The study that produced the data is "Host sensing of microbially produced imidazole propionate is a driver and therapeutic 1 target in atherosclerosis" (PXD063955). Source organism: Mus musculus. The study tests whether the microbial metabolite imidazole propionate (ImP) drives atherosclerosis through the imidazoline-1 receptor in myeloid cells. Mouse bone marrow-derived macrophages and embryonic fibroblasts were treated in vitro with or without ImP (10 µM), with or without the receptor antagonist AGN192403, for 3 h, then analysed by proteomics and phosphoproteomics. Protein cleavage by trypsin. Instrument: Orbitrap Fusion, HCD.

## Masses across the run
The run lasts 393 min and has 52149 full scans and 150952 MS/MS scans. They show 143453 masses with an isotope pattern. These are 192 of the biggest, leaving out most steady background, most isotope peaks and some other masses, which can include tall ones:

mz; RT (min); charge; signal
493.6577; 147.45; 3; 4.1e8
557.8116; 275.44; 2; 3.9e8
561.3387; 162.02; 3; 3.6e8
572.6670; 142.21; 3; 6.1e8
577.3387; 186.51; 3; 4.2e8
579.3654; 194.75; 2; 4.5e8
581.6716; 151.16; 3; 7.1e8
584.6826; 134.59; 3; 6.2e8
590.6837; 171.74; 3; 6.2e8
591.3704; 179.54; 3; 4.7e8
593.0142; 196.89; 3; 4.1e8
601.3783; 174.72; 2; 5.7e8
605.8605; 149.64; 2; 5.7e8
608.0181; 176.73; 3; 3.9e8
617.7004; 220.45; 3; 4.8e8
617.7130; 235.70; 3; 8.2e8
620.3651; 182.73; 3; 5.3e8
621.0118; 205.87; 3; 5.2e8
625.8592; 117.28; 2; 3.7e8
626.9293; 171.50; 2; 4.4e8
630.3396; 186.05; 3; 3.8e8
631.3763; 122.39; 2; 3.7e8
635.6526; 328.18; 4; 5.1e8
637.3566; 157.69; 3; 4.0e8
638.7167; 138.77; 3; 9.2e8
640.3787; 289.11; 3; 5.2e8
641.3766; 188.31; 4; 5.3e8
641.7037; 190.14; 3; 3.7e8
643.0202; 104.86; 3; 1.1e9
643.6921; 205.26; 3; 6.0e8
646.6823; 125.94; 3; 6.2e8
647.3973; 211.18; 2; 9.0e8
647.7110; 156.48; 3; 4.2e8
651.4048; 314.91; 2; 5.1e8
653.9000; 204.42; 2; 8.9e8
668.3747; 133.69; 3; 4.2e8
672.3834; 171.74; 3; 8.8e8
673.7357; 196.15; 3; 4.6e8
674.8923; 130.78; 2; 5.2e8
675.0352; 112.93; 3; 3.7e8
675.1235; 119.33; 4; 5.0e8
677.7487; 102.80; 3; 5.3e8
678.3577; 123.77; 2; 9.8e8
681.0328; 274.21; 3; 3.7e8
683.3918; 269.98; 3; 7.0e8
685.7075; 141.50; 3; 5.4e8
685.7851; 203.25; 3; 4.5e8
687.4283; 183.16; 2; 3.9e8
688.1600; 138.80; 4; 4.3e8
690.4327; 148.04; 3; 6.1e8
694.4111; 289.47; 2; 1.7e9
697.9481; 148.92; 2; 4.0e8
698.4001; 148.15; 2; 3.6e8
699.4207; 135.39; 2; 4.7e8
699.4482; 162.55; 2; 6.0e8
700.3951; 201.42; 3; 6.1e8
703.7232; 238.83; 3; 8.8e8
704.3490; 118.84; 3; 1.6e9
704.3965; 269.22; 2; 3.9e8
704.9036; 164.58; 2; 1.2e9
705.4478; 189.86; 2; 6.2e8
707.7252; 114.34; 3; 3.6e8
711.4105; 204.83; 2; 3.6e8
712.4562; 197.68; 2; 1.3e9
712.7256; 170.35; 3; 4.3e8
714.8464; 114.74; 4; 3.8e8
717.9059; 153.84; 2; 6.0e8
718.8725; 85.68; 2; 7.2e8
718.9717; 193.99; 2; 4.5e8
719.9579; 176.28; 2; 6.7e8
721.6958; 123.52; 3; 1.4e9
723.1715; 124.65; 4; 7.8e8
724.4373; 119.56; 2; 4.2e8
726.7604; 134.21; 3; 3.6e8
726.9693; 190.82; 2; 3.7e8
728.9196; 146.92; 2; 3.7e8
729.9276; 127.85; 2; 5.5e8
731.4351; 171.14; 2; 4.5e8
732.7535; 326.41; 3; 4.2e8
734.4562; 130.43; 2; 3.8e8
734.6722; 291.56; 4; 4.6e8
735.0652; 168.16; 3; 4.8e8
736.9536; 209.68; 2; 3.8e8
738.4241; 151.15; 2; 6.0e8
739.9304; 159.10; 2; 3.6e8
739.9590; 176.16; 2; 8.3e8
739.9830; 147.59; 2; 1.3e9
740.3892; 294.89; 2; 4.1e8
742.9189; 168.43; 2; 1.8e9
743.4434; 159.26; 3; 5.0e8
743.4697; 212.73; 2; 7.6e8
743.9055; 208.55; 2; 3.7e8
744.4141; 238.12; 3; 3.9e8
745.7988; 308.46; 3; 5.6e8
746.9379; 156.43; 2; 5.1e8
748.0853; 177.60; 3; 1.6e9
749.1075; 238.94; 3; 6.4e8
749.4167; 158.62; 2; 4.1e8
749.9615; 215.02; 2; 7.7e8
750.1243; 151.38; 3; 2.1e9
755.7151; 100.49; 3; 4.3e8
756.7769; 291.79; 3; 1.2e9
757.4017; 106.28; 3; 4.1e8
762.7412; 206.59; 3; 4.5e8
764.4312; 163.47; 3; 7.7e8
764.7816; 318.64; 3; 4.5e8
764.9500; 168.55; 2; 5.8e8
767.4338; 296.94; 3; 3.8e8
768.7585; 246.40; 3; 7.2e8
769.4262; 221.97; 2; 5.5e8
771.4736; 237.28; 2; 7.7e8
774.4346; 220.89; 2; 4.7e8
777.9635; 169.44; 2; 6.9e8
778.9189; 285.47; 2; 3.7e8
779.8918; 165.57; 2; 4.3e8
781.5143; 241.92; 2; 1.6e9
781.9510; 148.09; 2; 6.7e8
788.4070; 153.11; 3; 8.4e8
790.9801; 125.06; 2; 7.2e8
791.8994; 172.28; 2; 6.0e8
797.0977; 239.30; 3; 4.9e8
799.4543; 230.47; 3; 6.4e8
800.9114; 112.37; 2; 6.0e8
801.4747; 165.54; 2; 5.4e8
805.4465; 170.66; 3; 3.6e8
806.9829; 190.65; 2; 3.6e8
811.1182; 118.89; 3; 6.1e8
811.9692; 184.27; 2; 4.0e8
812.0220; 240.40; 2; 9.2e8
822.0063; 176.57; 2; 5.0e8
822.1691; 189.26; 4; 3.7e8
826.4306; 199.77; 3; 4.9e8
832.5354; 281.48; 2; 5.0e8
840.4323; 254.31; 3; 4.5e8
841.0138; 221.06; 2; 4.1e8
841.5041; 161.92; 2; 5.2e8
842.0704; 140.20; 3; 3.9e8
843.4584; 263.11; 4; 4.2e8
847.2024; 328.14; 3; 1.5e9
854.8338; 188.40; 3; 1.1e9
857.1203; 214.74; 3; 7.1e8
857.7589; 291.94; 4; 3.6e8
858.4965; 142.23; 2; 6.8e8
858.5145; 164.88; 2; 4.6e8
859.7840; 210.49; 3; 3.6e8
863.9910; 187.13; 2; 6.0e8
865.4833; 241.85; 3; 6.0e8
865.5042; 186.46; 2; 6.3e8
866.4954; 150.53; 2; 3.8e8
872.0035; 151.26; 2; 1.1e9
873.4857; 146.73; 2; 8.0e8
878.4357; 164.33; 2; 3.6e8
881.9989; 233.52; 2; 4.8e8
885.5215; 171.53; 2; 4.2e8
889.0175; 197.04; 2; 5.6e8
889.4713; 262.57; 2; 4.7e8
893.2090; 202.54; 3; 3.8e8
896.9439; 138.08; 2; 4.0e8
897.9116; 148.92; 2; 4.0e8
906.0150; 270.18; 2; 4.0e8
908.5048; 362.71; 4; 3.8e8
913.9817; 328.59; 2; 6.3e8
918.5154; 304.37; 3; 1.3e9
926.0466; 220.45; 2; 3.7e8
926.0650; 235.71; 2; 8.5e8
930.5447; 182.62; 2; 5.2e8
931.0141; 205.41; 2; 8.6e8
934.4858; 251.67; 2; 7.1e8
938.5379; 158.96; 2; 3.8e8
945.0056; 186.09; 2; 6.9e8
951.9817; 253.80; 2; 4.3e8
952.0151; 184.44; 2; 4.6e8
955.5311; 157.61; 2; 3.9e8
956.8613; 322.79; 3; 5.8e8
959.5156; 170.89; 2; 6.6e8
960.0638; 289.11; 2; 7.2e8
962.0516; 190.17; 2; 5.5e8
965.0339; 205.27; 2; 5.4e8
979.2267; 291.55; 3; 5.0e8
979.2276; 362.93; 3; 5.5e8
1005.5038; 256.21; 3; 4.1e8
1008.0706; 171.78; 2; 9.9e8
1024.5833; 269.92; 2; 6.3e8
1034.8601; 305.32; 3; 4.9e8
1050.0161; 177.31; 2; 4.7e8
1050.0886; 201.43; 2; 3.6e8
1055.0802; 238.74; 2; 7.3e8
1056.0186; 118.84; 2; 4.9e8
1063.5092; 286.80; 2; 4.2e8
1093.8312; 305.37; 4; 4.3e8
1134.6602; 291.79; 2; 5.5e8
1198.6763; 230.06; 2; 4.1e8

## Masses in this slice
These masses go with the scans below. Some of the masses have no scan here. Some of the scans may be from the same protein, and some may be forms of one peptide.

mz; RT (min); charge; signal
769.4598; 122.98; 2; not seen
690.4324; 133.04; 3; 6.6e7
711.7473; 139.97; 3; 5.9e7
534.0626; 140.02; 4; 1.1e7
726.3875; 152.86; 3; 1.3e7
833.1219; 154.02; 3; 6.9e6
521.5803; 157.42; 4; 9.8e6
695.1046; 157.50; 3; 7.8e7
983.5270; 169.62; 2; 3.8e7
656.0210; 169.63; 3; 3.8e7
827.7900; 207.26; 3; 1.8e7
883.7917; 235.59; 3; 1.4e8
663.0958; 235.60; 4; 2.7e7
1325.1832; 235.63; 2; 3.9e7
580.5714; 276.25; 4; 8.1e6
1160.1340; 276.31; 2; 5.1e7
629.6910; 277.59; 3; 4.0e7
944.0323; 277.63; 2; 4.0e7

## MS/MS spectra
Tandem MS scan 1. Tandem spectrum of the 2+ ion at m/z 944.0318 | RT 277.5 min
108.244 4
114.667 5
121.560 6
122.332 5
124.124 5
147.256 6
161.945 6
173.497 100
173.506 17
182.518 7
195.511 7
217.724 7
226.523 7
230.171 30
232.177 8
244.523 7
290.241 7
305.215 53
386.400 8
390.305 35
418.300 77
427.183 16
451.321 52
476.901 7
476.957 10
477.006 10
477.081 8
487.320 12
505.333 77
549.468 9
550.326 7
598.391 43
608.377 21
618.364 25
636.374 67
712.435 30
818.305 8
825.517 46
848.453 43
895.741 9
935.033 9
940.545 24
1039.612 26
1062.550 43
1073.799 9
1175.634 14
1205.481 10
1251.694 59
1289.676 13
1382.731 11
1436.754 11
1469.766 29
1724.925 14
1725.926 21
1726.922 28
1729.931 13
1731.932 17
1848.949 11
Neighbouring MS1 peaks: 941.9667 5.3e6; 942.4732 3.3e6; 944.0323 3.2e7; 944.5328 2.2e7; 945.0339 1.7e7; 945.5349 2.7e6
Proposed peptides: {"(+304.21)-ISMPDVDLNFK(+304.21)": "99%"}
Source protein: AHNAK nucleoprotein (Ahnak, E9Q616)
Peak labels:
305.215  intact tag
390.305  a1
418.300  b1
427.183  internal PDVD
451.321  y1
487.320  b2-H2O
505.333  b2
598.391  y2
608.377  a3
618.364  b3-H2O
636.374  b3
712.435  y3
825.517  y4
848.453  b5
935.033  prec-H2O 2+
940.545  y5
1039.612  y6
1062.550  b7
1175.634  b8
1251.694  y8
1289.676  b9
1382.731  y9
1436.754  b10
1469.766  y10

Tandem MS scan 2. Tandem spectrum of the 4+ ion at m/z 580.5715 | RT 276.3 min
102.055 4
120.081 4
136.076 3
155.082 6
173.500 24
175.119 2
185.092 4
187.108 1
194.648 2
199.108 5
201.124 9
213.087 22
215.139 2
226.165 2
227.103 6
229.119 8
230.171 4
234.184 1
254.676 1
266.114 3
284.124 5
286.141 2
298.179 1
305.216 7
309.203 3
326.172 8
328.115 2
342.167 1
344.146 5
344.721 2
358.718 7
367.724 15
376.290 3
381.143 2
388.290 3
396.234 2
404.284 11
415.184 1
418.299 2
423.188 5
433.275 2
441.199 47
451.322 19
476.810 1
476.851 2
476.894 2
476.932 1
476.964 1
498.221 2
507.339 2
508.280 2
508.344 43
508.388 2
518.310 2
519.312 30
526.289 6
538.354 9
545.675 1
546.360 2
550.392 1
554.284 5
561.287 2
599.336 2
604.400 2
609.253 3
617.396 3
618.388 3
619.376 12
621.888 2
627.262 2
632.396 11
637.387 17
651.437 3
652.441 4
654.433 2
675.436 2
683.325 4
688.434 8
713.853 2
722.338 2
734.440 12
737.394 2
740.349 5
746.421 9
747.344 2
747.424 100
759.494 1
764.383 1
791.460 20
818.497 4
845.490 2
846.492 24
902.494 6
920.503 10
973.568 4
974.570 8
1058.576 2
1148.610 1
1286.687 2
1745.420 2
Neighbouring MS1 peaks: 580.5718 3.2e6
Proposed peptides: {"(+304.21)-VDIDVPDLDIEGPEGK(+304.21)": "99%"}
Source protein: AHNAK nucleoprotein (Ahnak, E9Q616)
Peak labels:
102.055  imm E
155.082  internal GP
185.092  internal PD-CO
199.108  internal PE-CO
201.124  internal DI-CO
213.087  internal PD
226.165  y1 2+
227.103  internal PE
229.119  internal DI
254.676  y2 2+
266.114  internal EGP-H2O
284.124  internal EGP
305.216  intact tag
326.172  internal PDL
344.146  internal DID
358.718  y4-H2O 2+
367.724  y4 2+
376.290  a1
396.234  y5 2+
404.284  b1
415.184  internal DIEG
441.199  internal PDLD
451.322  y1
508.344  y2
519.312  b2
554.284  internal PDLDI
604.400  a3
619.376  y3-H2O
632.396  b3
637.387  y3
683.325  internal PDLDIE
734.440  y4
737.394  y11 2+
747.424  b4
791.460  y5
818.497  a5
846.492  b5
902.494  y6-H2O
920.503  y6
1058.576  b7
1148.610  y8
1286.687  b9

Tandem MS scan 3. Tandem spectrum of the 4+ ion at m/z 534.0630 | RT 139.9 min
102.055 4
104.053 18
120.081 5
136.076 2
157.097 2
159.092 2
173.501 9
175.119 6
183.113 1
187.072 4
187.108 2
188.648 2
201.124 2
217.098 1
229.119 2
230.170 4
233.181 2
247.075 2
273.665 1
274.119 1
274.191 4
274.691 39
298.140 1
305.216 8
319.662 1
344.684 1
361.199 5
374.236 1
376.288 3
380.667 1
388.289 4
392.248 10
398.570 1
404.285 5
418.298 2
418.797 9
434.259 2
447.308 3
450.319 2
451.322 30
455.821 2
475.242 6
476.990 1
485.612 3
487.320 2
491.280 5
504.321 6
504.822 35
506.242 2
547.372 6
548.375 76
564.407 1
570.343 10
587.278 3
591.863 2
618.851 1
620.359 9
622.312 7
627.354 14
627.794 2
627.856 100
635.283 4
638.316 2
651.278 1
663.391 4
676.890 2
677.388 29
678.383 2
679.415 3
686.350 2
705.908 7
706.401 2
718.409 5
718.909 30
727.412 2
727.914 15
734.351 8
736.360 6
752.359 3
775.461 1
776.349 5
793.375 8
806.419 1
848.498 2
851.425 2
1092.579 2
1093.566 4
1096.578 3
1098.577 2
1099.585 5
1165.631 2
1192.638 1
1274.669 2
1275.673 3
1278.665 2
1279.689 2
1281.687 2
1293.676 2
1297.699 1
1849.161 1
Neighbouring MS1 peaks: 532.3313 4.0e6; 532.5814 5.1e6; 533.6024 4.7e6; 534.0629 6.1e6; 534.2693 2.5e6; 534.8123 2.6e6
Proposed peptides: {"(+304.21)-VK(+304.21)GDMDVTMPK(+304.21)": "99%"}
Source protein: AHNAK nucleoprotein (Ahnak, E9Q616)
Peak labels:
104.053  imm M
183.113  internal VT-H2O
201.124  internal VT
247.075  internal DM
274.691  y2 2+
305.216  intact tag
376.288  a1
404.285  b1
418.797  b2 2+
447.308  b3 2+
451.322  y1
504.822  b4 2+
548.375  y2
570.343  b5 2+
618.851  b6-H2O 2+
627.856  b6 2+
677.388  b7 2+
679.415  y3
718.909  b8-H2O 2+
727.914  b8 2+

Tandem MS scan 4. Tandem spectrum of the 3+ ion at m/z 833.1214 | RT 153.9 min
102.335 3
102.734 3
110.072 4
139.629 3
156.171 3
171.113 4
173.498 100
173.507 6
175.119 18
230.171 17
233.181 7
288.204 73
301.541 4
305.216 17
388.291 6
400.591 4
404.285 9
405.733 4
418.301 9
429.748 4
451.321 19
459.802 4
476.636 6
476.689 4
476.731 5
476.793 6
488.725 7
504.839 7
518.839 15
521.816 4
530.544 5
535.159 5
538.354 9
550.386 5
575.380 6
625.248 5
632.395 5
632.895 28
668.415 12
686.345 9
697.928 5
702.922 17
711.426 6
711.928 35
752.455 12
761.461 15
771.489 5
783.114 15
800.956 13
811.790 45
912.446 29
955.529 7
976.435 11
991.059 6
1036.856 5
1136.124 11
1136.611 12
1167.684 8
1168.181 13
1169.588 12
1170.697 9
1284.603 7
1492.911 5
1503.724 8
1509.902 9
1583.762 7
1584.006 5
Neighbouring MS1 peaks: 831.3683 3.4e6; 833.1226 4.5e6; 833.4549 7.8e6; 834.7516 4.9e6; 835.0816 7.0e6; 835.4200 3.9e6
Proposed peptides: {"(+304.21)-LK(+304.21)GEIDASVPEM(+15.99)EADLR": "99%"}
Source protein: AHNAK nucleoprotein (Ahnak, E9Q616)
Peak labels:
175.119  y1
288.204  y2
305.216  intact tag
418.301  b1
488.725  y8 2+
518.839  b4 2+
575.380  b5 2+
632.895  b6 2+
668.415  b7 2+
686.345  y6-CH4SO
702.922  b8-H2O 2+
711.928  b8 2+
752.455  b9-H2O 2+
761.461  b9 2+
811.790  prec-CH4SO 3+
912.446  y8-CH4SO
976.435  y8
1169.588  y11-CH4SO
1284.603  y12-CH4SO
1583.762  y15-CH4SO

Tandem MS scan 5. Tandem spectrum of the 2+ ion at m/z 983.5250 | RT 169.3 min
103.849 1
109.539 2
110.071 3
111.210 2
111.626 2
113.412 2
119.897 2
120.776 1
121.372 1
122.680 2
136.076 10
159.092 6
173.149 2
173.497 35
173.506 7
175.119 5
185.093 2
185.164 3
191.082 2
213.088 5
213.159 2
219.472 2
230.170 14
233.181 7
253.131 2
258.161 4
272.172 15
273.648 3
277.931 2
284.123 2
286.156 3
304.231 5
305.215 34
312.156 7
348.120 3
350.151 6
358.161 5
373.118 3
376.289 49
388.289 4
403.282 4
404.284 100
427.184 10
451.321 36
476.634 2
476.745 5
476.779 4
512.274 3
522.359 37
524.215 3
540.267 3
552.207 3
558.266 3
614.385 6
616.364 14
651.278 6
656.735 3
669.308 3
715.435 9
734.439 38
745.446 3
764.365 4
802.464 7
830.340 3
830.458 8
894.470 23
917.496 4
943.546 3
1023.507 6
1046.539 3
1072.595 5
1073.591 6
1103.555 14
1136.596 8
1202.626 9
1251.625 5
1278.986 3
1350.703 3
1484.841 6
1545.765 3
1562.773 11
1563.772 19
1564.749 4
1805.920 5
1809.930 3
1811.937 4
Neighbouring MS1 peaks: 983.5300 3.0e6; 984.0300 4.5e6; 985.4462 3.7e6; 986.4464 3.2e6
Proposed peptides: {"(+304.21)-VPDVDLEC(+57.02)PDAK(+304.21)": "99%"}
Source protein: AHNAK nucleoprotein (Ahnak, E9Q616)
Peak labels:
185.093  internal PD-CO
213.088  internal PD
284.123  internal PDA
305.215  intact tag
312.156  internal PDV
358.161  internal DLE
373.118  internal C(+57.02)PD
376.289  a1
404.284  b1
427.184  internal PDVD
451.321  y1
522.359  y2
540.267  internal PDVDL
616.364  b3
669.308  internal PDVDLE
715.435  b4
734.439  y4
802.464  a5
830.458  b5
894.470  y5
943.546  b6
1023.507  y6
1072.595  b7
1073.591  b7 M+1
1136.596  y7
1251.625  y8
1350.703  y9
1562.773  y11
1563.772  y11 M+1

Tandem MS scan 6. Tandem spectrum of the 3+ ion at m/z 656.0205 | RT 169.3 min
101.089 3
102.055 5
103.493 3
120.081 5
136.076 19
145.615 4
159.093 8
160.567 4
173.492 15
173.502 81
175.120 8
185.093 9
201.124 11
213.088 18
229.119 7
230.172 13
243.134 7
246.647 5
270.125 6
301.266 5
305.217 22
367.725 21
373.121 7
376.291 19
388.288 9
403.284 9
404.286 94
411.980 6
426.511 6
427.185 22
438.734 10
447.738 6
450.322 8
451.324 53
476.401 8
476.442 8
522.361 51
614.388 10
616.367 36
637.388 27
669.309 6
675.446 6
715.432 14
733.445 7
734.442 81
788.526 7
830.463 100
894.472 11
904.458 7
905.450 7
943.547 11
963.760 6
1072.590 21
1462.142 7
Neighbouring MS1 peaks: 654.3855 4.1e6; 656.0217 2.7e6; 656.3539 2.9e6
Same neutral mass as scan 5, at another charge and at about the same time. The peaks in common include that scan's b4, b5, b6, b7, y1, y2, y4 and y5.
Proposed peptides: {"(+304.21)-VPDVDLEC(+57.02)PDAK(+304.21)": "99%"}
Source protein: AHNAK nucleoprotein (Ahnak, E9Q616)
Peak labels:
102.055  imm E
185.093  internal PD-CO
201.124  internal DL-CO
213.088  internal PD
229.119  internal DL
243.134  internal LE
305.217  intact tag
367.725  y4 2+
373.121  internal C(+57.02)PD
376.291  a1
404.286  b1
427.185  internal PDVD
438.734  y5-H2O 2+
447.738  y5 2+
451.324  y1
522.361  y2
616.367  b3
637.388  y3
669.309  internal PDVDLE
715.432  b4
734.442  y4
830.463  b5
894.472  y5
943.547  b6
1072.590  b7

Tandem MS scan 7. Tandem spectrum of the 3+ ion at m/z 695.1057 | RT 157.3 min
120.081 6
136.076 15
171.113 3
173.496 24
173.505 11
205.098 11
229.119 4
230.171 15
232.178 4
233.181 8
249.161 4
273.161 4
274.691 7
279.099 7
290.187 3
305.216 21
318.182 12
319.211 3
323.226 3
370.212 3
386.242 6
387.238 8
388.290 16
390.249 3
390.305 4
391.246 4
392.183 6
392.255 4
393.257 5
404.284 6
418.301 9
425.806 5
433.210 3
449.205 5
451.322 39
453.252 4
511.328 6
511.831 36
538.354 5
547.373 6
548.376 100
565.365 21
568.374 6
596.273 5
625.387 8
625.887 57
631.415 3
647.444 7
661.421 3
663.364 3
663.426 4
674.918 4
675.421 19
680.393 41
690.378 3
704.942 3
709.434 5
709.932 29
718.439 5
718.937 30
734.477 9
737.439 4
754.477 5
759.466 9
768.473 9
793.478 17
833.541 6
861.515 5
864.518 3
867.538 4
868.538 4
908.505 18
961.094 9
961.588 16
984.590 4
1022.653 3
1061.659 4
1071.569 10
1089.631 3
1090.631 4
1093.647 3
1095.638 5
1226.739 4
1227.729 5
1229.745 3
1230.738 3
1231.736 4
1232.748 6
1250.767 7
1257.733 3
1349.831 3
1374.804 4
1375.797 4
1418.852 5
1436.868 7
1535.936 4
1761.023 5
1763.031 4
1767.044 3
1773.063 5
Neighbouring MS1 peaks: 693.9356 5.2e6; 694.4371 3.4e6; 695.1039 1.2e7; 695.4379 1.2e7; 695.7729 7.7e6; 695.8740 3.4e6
Proposed peptides: {"(+304.21)-IK(+304.21)GDIDVSVPK(+304.21)": "99%"}
Source protein: AHNAK nucleoprotein (Ahnak, E9Q616)
Peak labels:
229.119  internal DI
274.691  y2 2+
305.216  intact tag
390.305  a1
418.301  b1
425.806  b2 2+
451.322  y1
511.831  b4 2+
548.376  y2
568.374  b5 2+
625.887  b6 2+
647.444  y3
675.421  b7 2+
709.932  b8-H2O 2+
718.937  b8 2+
734.477  y4
759.466  b9-H2O 2+
768.473  b9 2+
833.541  y5
1022.653  b4
1061.659  y7
1232.748  b6-H2O
1250.767  b6
1349.831  b7
1418.852  b8-H2O
1436.868  b8
1535.936  b9

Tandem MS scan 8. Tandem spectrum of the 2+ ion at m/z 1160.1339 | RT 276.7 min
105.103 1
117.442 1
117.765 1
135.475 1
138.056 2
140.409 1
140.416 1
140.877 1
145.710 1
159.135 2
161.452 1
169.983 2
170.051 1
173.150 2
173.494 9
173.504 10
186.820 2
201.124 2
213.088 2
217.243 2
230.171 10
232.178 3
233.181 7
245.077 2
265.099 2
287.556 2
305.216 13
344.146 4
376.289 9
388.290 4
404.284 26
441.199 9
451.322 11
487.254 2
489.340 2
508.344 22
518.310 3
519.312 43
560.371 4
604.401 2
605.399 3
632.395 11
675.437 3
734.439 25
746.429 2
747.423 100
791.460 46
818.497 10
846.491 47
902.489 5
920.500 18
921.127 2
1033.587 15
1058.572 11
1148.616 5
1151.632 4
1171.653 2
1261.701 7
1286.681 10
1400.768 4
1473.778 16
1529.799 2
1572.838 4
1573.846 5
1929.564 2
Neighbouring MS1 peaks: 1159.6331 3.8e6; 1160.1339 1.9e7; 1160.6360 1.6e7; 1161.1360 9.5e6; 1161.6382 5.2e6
Same neutral mass as scan 2, in a different charge state and at about the same time. Recurring here: scan 2's b7, b9, y1, y2, y4, y5, y6 and y8.
Proposed peptides: {"(+304.21)-VDIDVPDLDIEGPEGK(+304.21)": "99%"}
Source protein: AHNAK nucleoprotein (Ahnak, E9Q616)
Peak labels:
213.088  internal PD
305.216  intact tag
344.146  internal DID
376.289  a1
404.284  b1
441.199  internal PDLD
451.322  y1
508.344  y2
519.312  b2
604.401  a3
632.395  b3
734.439  y4
747.423  b4
791.460  y5
818.497  a5
846.491  b5
902.489  y6-H2O
920.500  y6
1033.587  y7
1058.572  b7
1148.616  y8
1151.632  prec-NH3 2+
1171.653  b8
1261.701  y9
1286.681  b9
1473.778  y11
1572.838  y12
1573.846  y12 M+1

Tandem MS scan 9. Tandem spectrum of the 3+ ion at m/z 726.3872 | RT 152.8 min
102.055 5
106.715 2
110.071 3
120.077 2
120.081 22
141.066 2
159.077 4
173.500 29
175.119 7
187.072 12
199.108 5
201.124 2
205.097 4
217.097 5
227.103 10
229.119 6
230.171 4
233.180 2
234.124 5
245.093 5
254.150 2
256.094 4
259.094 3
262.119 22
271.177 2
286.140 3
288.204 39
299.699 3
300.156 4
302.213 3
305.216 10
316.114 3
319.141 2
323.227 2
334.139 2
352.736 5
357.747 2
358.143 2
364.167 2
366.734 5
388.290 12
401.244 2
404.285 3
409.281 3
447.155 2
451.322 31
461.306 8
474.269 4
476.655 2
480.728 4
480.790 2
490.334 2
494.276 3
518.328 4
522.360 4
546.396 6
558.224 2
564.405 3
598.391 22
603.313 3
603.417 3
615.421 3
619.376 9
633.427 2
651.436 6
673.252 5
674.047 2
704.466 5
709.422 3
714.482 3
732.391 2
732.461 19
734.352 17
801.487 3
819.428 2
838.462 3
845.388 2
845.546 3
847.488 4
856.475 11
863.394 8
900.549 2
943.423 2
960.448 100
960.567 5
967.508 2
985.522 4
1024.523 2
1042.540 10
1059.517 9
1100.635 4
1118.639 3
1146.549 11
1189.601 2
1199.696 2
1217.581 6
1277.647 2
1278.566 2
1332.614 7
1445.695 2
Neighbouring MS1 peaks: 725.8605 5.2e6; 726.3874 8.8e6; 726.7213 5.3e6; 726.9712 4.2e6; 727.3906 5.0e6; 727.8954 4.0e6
Proposed peptides: {"LK(+304.21)GEIDASVPEMEADLR": "99%"}
Source protein: AHNAK nucleoprotein (Ahnak, E9Q616)
Peak labels:
102.055  imm E
141.066  internal AS-H2O
159.077  internal AS
175.119  y1
187.072  internal GE
199.108  internal PE-CO
201.124  internal ID-CO
227.103  internal PE
229.119  internal ID
271.177  y2-NH3
288.204  y2
300.156  internal GEI
302.213  b3 2+
305.216  intact tag
316.114  internal EAD
358.143  internal PEM
366.734  b4 2+
447.155  internal MEAD
474.269  y4
480.728  y8 2+
480.790  b6 2+
490.334  internal K(+304.21)G
546.396  b2
558.224  internal PEMEA
603.313  y5
603.417  b3
619.376  internal K(+304.21)GE
673.252  internal PEMEAD
704.466  a4
732.461  b4
734.352  y6
845.388  y7-H2O
845.546  b5
863.394  y7
943.423  y8-NH3
960.448  y8
960.567  b6
1059.517  y9
1100.635  b8-H2O
1118.639  b8
1146.549  y10
1199.696  b9-H2O
1217.581  y11
1332.614  y12
1445.695  y13

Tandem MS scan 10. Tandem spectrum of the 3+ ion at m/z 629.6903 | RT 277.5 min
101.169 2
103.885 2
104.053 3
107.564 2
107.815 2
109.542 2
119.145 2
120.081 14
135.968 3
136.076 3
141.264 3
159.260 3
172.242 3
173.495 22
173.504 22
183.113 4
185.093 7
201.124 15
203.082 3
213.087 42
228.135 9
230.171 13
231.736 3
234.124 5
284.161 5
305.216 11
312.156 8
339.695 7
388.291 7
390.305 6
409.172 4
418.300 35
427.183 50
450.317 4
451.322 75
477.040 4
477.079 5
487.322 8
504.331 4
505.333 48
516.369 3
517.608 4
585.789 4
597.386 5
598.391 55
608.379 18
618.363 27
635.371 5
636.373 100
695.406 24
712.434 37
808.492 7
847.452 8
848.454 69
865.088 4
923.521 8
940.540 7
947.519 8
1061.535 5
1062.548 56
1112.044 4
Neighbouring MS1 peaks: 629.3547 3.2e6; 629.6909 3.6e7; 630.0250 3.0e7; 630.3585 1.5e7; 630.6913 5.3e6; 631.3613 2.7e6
Same neutral mass as scan 1, at another charge and at about the same time. Shared peaks include scan 1's b2, b3, b5, b7, y1, y2, y3 and y5.
Proposed peptides: {"(+304.21)-ISMPDVDLNFK(+304.21)": "99%"}
Source protein: AHNAK nucleoprotein (Ahnak, E9Q616)
Peak labels:
104.053  imm M
120.081  imm F
185.093  internal PD-CO
213.087  internal PD
228.135  internal LN
305.216  intact tag
312.156  internal PDV
390.305  a1
418.300  b1
427.183  internal PDVD
451.322  y1
487.322  b2-H2O
505.333  b2
598.391  y2
608.379  a3
618.363  b3-H2O
636.373  b3
695.406  y3-NH3
712.434  y3
808.492  y4-NH3
848.454  b5
923.521  y5-NH3
940.540  y5
947.519  b6
1062.548  b7

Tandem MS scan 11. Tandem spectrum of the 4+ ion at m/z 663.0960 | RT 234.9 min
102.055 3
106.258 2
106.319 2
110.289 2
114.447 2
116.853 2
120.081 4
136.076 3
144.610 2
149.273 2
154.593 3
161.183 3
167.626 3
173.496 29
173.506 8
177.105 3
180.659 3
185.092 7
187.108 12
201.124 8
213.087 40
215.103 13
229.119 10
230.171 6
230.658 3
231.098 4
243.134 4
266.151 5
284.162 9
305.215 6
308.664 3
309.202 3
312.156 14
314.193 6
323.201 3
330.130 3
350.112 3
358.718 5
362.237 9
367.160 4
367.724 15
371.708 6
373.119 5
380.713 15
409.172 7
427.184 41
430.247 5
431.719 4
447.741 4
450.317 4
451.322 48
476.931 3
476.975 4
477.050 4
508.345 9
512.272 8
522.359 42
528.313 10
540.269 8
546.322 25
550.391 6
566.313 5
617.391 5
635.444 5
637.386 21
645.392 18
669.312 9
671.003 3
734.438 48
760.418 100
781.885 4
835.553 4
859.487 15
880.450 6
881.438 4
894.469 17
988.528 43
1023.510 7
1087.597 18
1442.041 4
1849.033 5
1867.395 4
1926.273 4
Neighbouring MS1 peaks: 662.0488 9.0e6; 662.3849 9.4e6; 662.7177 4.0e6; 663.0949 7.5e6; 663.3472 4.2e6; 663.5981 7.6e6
Compared with scan 6, this peptide measures about 683.32 Da heavier. Shared peaks include that scan's y1, y2, y3, y4, y4 2+, y5 and y5 2+. Shifted by that mass: scan 6's b1 to 1087.597 (b8 here).
Proposed peptides: {"(+304.21)-GPSVDVEVPDVDLEC(+57.02)PDAK(+304.21)": "99%"}
Source protein: AHNAK nucleoprotein (Ahnak, E9Q616)
Peak labels:
102.055  imm E
185.092  internal PS
187.108  internal SV
201.124  internal VE-CO
213.087  internal PD
215.103  internal VD
229.119  internal VE
243.134  internal LE
266.151  internal PSV-H2O
284.162  internal PSV
305.215  intact tag
312.156  internal VPD
330.130  internal DVD
358.718  y4-H2O 2+
362.237  b1
367.724  y4 2+
373.119  internal C(+57.02)PD
427.184  internal PDVD
447.741  y5 2+
451.322  y1
522.359  y2
528.313  b3-H2O
540.269  internal PDVDL
546.322  b3
617.391  a4
637.386  y3
645.392  b4
669.312  internal PDVDLE
734.438  y4
760.418  b5
781.885  y11 2+
859.487  b6
894.469  y5
988.528  b7
1023.510  y6
1087.597  b8

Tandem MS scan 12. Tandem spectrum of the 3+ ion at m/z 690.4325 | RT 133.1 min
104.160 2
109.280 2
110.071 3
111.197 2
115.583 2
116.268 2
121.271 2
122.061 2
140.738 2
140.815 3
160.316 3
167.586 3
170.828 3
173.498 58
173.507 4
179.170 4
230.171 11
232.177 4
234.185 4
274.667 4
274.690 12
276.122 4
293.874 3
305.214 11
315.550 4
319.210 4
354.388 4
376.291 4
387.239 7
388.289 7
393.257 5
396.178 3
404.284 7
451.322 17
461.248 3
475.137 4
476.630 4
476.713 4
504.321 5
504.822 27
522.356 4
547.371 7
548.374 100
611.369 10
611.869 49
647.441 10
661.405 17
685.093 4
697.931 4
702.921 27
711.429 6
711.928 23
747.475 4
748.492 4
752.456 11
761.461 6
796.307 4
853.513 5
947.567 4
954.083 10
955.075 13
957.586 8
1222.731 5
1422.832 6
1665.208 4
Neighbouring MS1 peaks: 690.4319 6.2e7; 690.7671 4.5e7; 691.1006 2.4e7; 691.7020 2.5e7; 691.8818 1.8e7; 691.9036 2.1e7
Proposed peptides: {"(+304.21)-VK(+304.21)GDVDVTVPK(+304.21)": "99%"}
Source protein: AHNAK nucleoprotein (Ahnak, E9Q616)
Peak labels:
274.690  y2 2+
305.214  intact tag
376.291  a1
404.284  b1
451.322  y1
504.822  b4 2+
548.374  y2
611.869  b6 2+
647.441  y3
661.405  b7 2+
702.921  b8-H2O 2+
711.928  b8 2+
748.492  y4
752.456  b9-H2O 2+
761.461  b9 2+
1222.731  b6

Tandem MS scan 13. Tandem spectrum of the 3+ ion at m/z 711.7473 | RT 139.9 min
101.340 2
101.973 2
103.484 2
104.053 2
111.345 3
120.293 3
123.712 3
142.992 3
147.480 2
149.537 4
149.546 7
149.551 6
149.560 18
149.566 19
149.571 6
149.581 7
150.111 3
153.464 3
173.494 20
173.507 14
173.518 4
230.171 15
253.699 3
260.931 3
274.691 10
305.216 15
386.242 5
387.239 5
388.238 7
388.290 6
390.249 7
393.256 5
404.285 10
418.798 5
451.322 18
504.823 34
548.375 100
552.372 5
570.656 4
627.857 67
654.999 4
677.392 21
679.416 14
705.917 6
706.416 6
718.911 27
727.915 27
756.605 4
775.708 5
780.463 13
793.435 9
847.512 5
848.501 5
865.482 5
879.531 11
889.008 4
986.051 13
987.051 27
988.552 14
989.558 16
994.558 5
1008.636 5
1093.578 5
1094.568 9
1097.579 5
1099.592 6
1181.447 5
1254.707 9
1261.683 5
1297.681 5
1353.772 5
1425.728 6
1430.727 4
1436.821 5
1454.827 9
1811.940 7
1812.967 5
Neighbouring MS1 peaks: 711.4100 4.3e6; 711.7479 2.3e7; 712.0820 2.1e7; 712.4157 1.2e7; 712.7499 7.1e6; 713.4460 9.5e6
Same neutral mass as scan 3, in a different charge state and at about the same time. Recurring here: that scan's b4 2+, b6 2+, b7 2+, b8 2+, y1, y2, y2 2+ and y3.
Proposed peptides: {"(+304.21)-VK(+304.21)GDMDVTMPK(+304.21)": "99%"}
Source protein: AHNAK nucleoprotein (Ahnak, E9Q616)
Peak labels:
104.053  imm M
274.691  y2 2+
305.216  intact tag
404.285  b1
418.798  b2 2+
451.322  y1
504.823  b4 2+
548.375  y2
627.857  b6 2+
677.392  b7 2+
679.416  y3
718.911  b8-H2O 2+
727.915  b8 2+
780.463  y4
793.435  b9 2+
865.482  y10 2+
879.531  y5
994.558  y6
1008.636  b4
1254.707  b6
1353.772  b7
1436.821  b8-H2O
1454.827  b8

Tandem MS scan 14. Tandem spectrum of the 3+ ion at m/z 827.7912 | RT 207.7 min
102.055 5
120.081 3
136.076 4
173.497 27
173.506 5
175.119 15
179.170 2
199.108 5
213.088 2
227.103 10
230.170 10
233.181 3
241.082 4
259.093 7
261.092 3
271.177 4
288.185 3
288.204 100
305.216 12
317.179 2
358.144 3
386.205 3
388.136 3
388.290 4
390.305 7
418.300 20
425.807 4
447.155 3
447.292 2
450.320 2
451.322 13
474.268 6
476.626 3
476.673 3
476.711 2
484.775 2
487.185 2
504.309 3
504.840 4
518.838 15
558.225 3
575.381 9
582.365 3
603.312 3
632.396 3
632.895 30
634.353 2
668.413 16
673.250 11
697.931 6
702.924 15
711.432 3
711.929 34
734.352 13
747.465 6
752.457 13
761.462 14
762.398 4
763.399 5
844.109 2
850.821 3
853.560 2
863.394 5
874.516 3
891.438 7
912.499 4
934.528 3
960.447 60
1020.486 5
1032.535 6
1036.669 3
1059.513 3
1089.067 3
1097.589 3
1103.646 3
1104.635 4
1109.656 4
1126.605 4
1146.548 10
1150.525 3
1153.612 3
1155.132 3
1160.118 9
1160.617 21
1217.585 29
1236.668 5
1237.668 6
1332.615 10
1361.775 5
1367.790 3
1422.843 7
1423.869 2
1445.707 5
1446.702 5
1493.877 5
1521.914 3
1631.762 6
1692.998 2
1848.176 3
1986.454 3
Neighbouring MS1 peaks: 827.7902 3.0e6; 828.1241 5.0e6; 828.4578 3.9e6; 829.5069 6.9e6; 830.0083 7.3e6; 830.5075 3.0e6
Relative to scan 9, this peptide measures about 304.21 Da heavier. Recurring here: scan 9's y6, y7, y8, y9, y10, y11, y12 and y13. Moved by the same mass, divided by the ion's charge: scan 9's b4 to 1036.669, b4 2+ to 518.838, b6 2+ to 632.895, b8 to 1422.843.
Proposed peptides: {"(+304.21)-LK(+304.21)GEIDASVPEMEADLR": "99%"}
Source protein: AHNAK nucleoprotein (Ahnak, E9Q616)
Peak labels:
102.055  imm E
175.119  y1
199.108  internal PE-CO
227.103  internal PE
261.092  internal EM
271.177  y2-NH3
288.204  y2
305.216  intact tag
358.144  internal PEM
386.205  y3-NH3
390.305  a1
418.300  b1
425.807  b2 2+
447.155  internal MEAD
474.268  y4
487.185  internal PEME
518.838  b4 2+
558.225  internal PEMEA
575.381  b5 2+
603.312  y5
632.895  b6 2+
668.413  b7 2+
673.250  internal PEMEAD
702.924  b8-H2O 2+
711.929  b8 2+
734.352  y6
752.457  b9-H2O 2+
761.462  b9 2+
863.394  y7
874.516  b11 2+
960.447  y8
1032.535  y16 2+
1036.669  b4
1059.513  y9
1089.067  b15-NH3 2+
1097.589  b15 2+
1146.548  y10
1217.585  y11
1332.615  y12
1422.843  b8
1445.707  y13
1446.702  y13 M+1
1521.914  b9
1631.762  y15

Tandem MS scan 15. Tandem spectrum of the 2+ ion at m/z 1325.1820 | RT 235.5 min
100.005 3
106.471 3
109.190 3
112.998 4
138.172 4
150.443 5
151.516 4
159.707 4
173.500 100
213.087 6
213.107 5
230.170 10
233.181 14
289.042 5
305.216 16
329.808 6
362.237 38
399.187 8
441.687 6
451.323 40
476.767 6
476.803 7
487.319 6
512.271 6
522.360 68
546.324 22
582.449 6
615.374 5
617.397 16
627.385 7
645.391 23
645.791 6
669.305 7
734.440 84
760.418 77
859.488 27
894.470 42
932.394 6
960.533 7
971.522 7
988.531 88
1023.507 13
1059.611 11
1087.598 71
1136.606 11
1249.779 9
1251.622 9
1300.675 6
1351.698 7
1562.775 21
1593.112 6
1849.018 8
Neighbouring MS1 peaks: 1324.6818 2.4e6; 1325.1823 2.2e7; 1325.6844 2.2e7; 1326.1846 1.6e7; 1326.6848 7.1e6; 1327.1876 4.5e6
Same neutral mass as scan 11, at another charge. Recurring here: scan 11's b6, b7, b8, y1, y2, y4, y5 and y6.
Proposed peptides: {"(+304.21)-GPSVDVEVPDVDLEC(+57.02)PDAK(+304.21)": "99%"}
Source protein: AHNAK nucleoprotein (Ahnak, E9Q616)
Peak labels:
213.087  internal PD
305.216  intact tag
362.237  b1
399.187  internal PSVD
451.323  y1
522.360  y2
546.324  b3
617.397  a4
627.385  b4-H2O
645.391  b4
734.440  y4
760.418  b5
859.488  b6
894.470  y5
960.533  a7
988.531  b7
1023.507  y6
1059.611  a8
1087.598  b8
1136.606  y7
1251.622  y8
1562.775  y11

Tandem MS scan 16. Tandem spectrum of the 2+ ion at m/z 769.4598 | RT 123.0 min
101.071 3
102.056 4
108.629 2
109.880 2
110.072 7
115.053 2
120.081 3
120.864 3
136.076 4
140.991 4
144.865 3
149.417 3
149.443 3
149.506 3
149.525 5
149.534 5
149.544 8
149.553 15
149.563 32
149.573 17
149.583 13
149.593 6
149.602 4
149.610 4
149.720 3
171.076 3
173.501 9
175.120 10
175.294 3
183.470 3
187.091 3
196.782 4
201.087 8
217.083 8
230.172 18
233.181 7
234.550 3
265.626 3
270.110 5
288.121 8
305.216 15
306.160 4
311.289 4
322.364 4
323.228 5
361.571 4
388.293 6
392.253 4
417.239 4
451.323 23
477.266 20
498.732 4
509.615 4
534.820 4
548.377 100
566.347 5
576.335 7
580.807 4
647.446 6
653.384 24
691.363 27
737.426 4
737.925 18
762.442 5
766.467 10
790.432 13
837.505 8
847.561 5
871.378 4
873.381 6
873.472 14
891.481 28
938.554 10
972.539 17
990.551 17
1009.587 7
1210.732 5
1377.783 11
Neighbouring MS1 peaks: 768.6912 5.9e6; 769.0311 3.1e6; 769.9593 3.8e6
Compared with scan 12, the neutral mass is about 531.37 Da lighter. Recurring here: that scan's y1, y2 and y3. Shifted by that mass: scan 12's b6 to 691.363 (b4 here).
Proposed peptides: {"(+304.21)-GDVDVTVPK(+304.21)": "99%"}
Source protein: AHNAK nucleoprotein (Ahnak, E9Q616)
Peak labels:
305.216  intact tag
451.323  y1
477.266  b2
548.377  y2
576.335  b3
647.446  y3
691.363  b4
762.442  a5
790.432  b5
847.561  y5
873.472  b6-H2O
891.481  b6
972.539  b7-H2O
990.551  b7

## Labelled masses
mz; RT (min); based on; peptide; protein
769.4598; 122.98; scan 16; (+304.21)-GDVDVTVPK(+304.21); Ahnak
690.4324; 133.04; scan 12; (+304.21)-VK(+304.21)GDVDVTVPK(+304.21); Ahnak
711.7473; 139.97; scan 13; (+304.21)-VK(+304.21)GDMDVTMPK(+304.21); Ahnak
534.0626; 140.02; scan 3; (+304.21)-VK(+304.21)GDMDVTMPK(+304.21); Ahnak
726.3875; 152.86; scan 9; LK(+304.21)GEIDASVPEMEADLR; Ahnak
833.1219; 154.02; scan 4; (+304.21)-LK(+304.21)GEIDASVPEM(+15.99)EADLR; Ahnak
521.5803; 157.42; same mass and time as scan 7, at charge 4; (+304.21)-IK(+304.21)GDIDVSVPK(+304.21); Ahnak
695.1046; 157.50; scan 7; (+304.21)-IK(+304.21)GDIDVSVPK(+304.21); Ahnak
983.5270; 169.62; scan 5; (+304.21)-VPDVDLEC(+57.02)PDAK(+304.21); Ahnak
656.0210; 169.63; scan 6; (+304.21)-VPDVDLEC(+57.02)PDAK(+304.21); Ahnak
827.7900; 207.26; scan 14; (+304.21)-LK(+304.21)GEIDASVPEMEADLR; Ahnak
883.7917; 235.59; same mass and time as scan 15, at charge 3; (+304.21)-GPSVDVEVPDVDLEC(+57.02)PDAK(+304.21); Ahnak
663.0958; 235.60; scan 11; (+304.21)-GPSVDVEVPDVDLEC(+57.02)PDAK(+304.21); Ahnak
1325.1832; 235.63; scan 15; (+304.21)-GPSVDVEVPDVDLEC(+57.02)PDAK(+304.21); Ahnak
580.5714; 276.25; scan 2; (+304.21)-VDIDVPDLDIEGPEGK(+304.21); Ahnak
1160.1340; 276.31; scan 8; (+304.21)-VDIDVPDLDIEGPEGK(+304.21); Ahnak
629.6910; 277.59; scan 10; (+304.21)-ISMPDVDLNFK(+304.21); Ahnak
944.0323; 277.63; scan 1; (+304.21)-ISMPDVDLNFK(+304.21); Ahnak

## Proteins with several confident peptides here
- Scans 1, 2, 3, 4, 5, 6, 7, 8, 9, 10, 11, 12, 13, 14, 15 and 16: 9 peptides of AHNAK nucleoprotein (Ahnak, E9Q616). These scans cover residues 1779-1789, 1860-1875, 1893-1903, 1907-1923, 1938-1949, 1998-2016, 2115-2125 and 2310-2320 of its 5656 residues.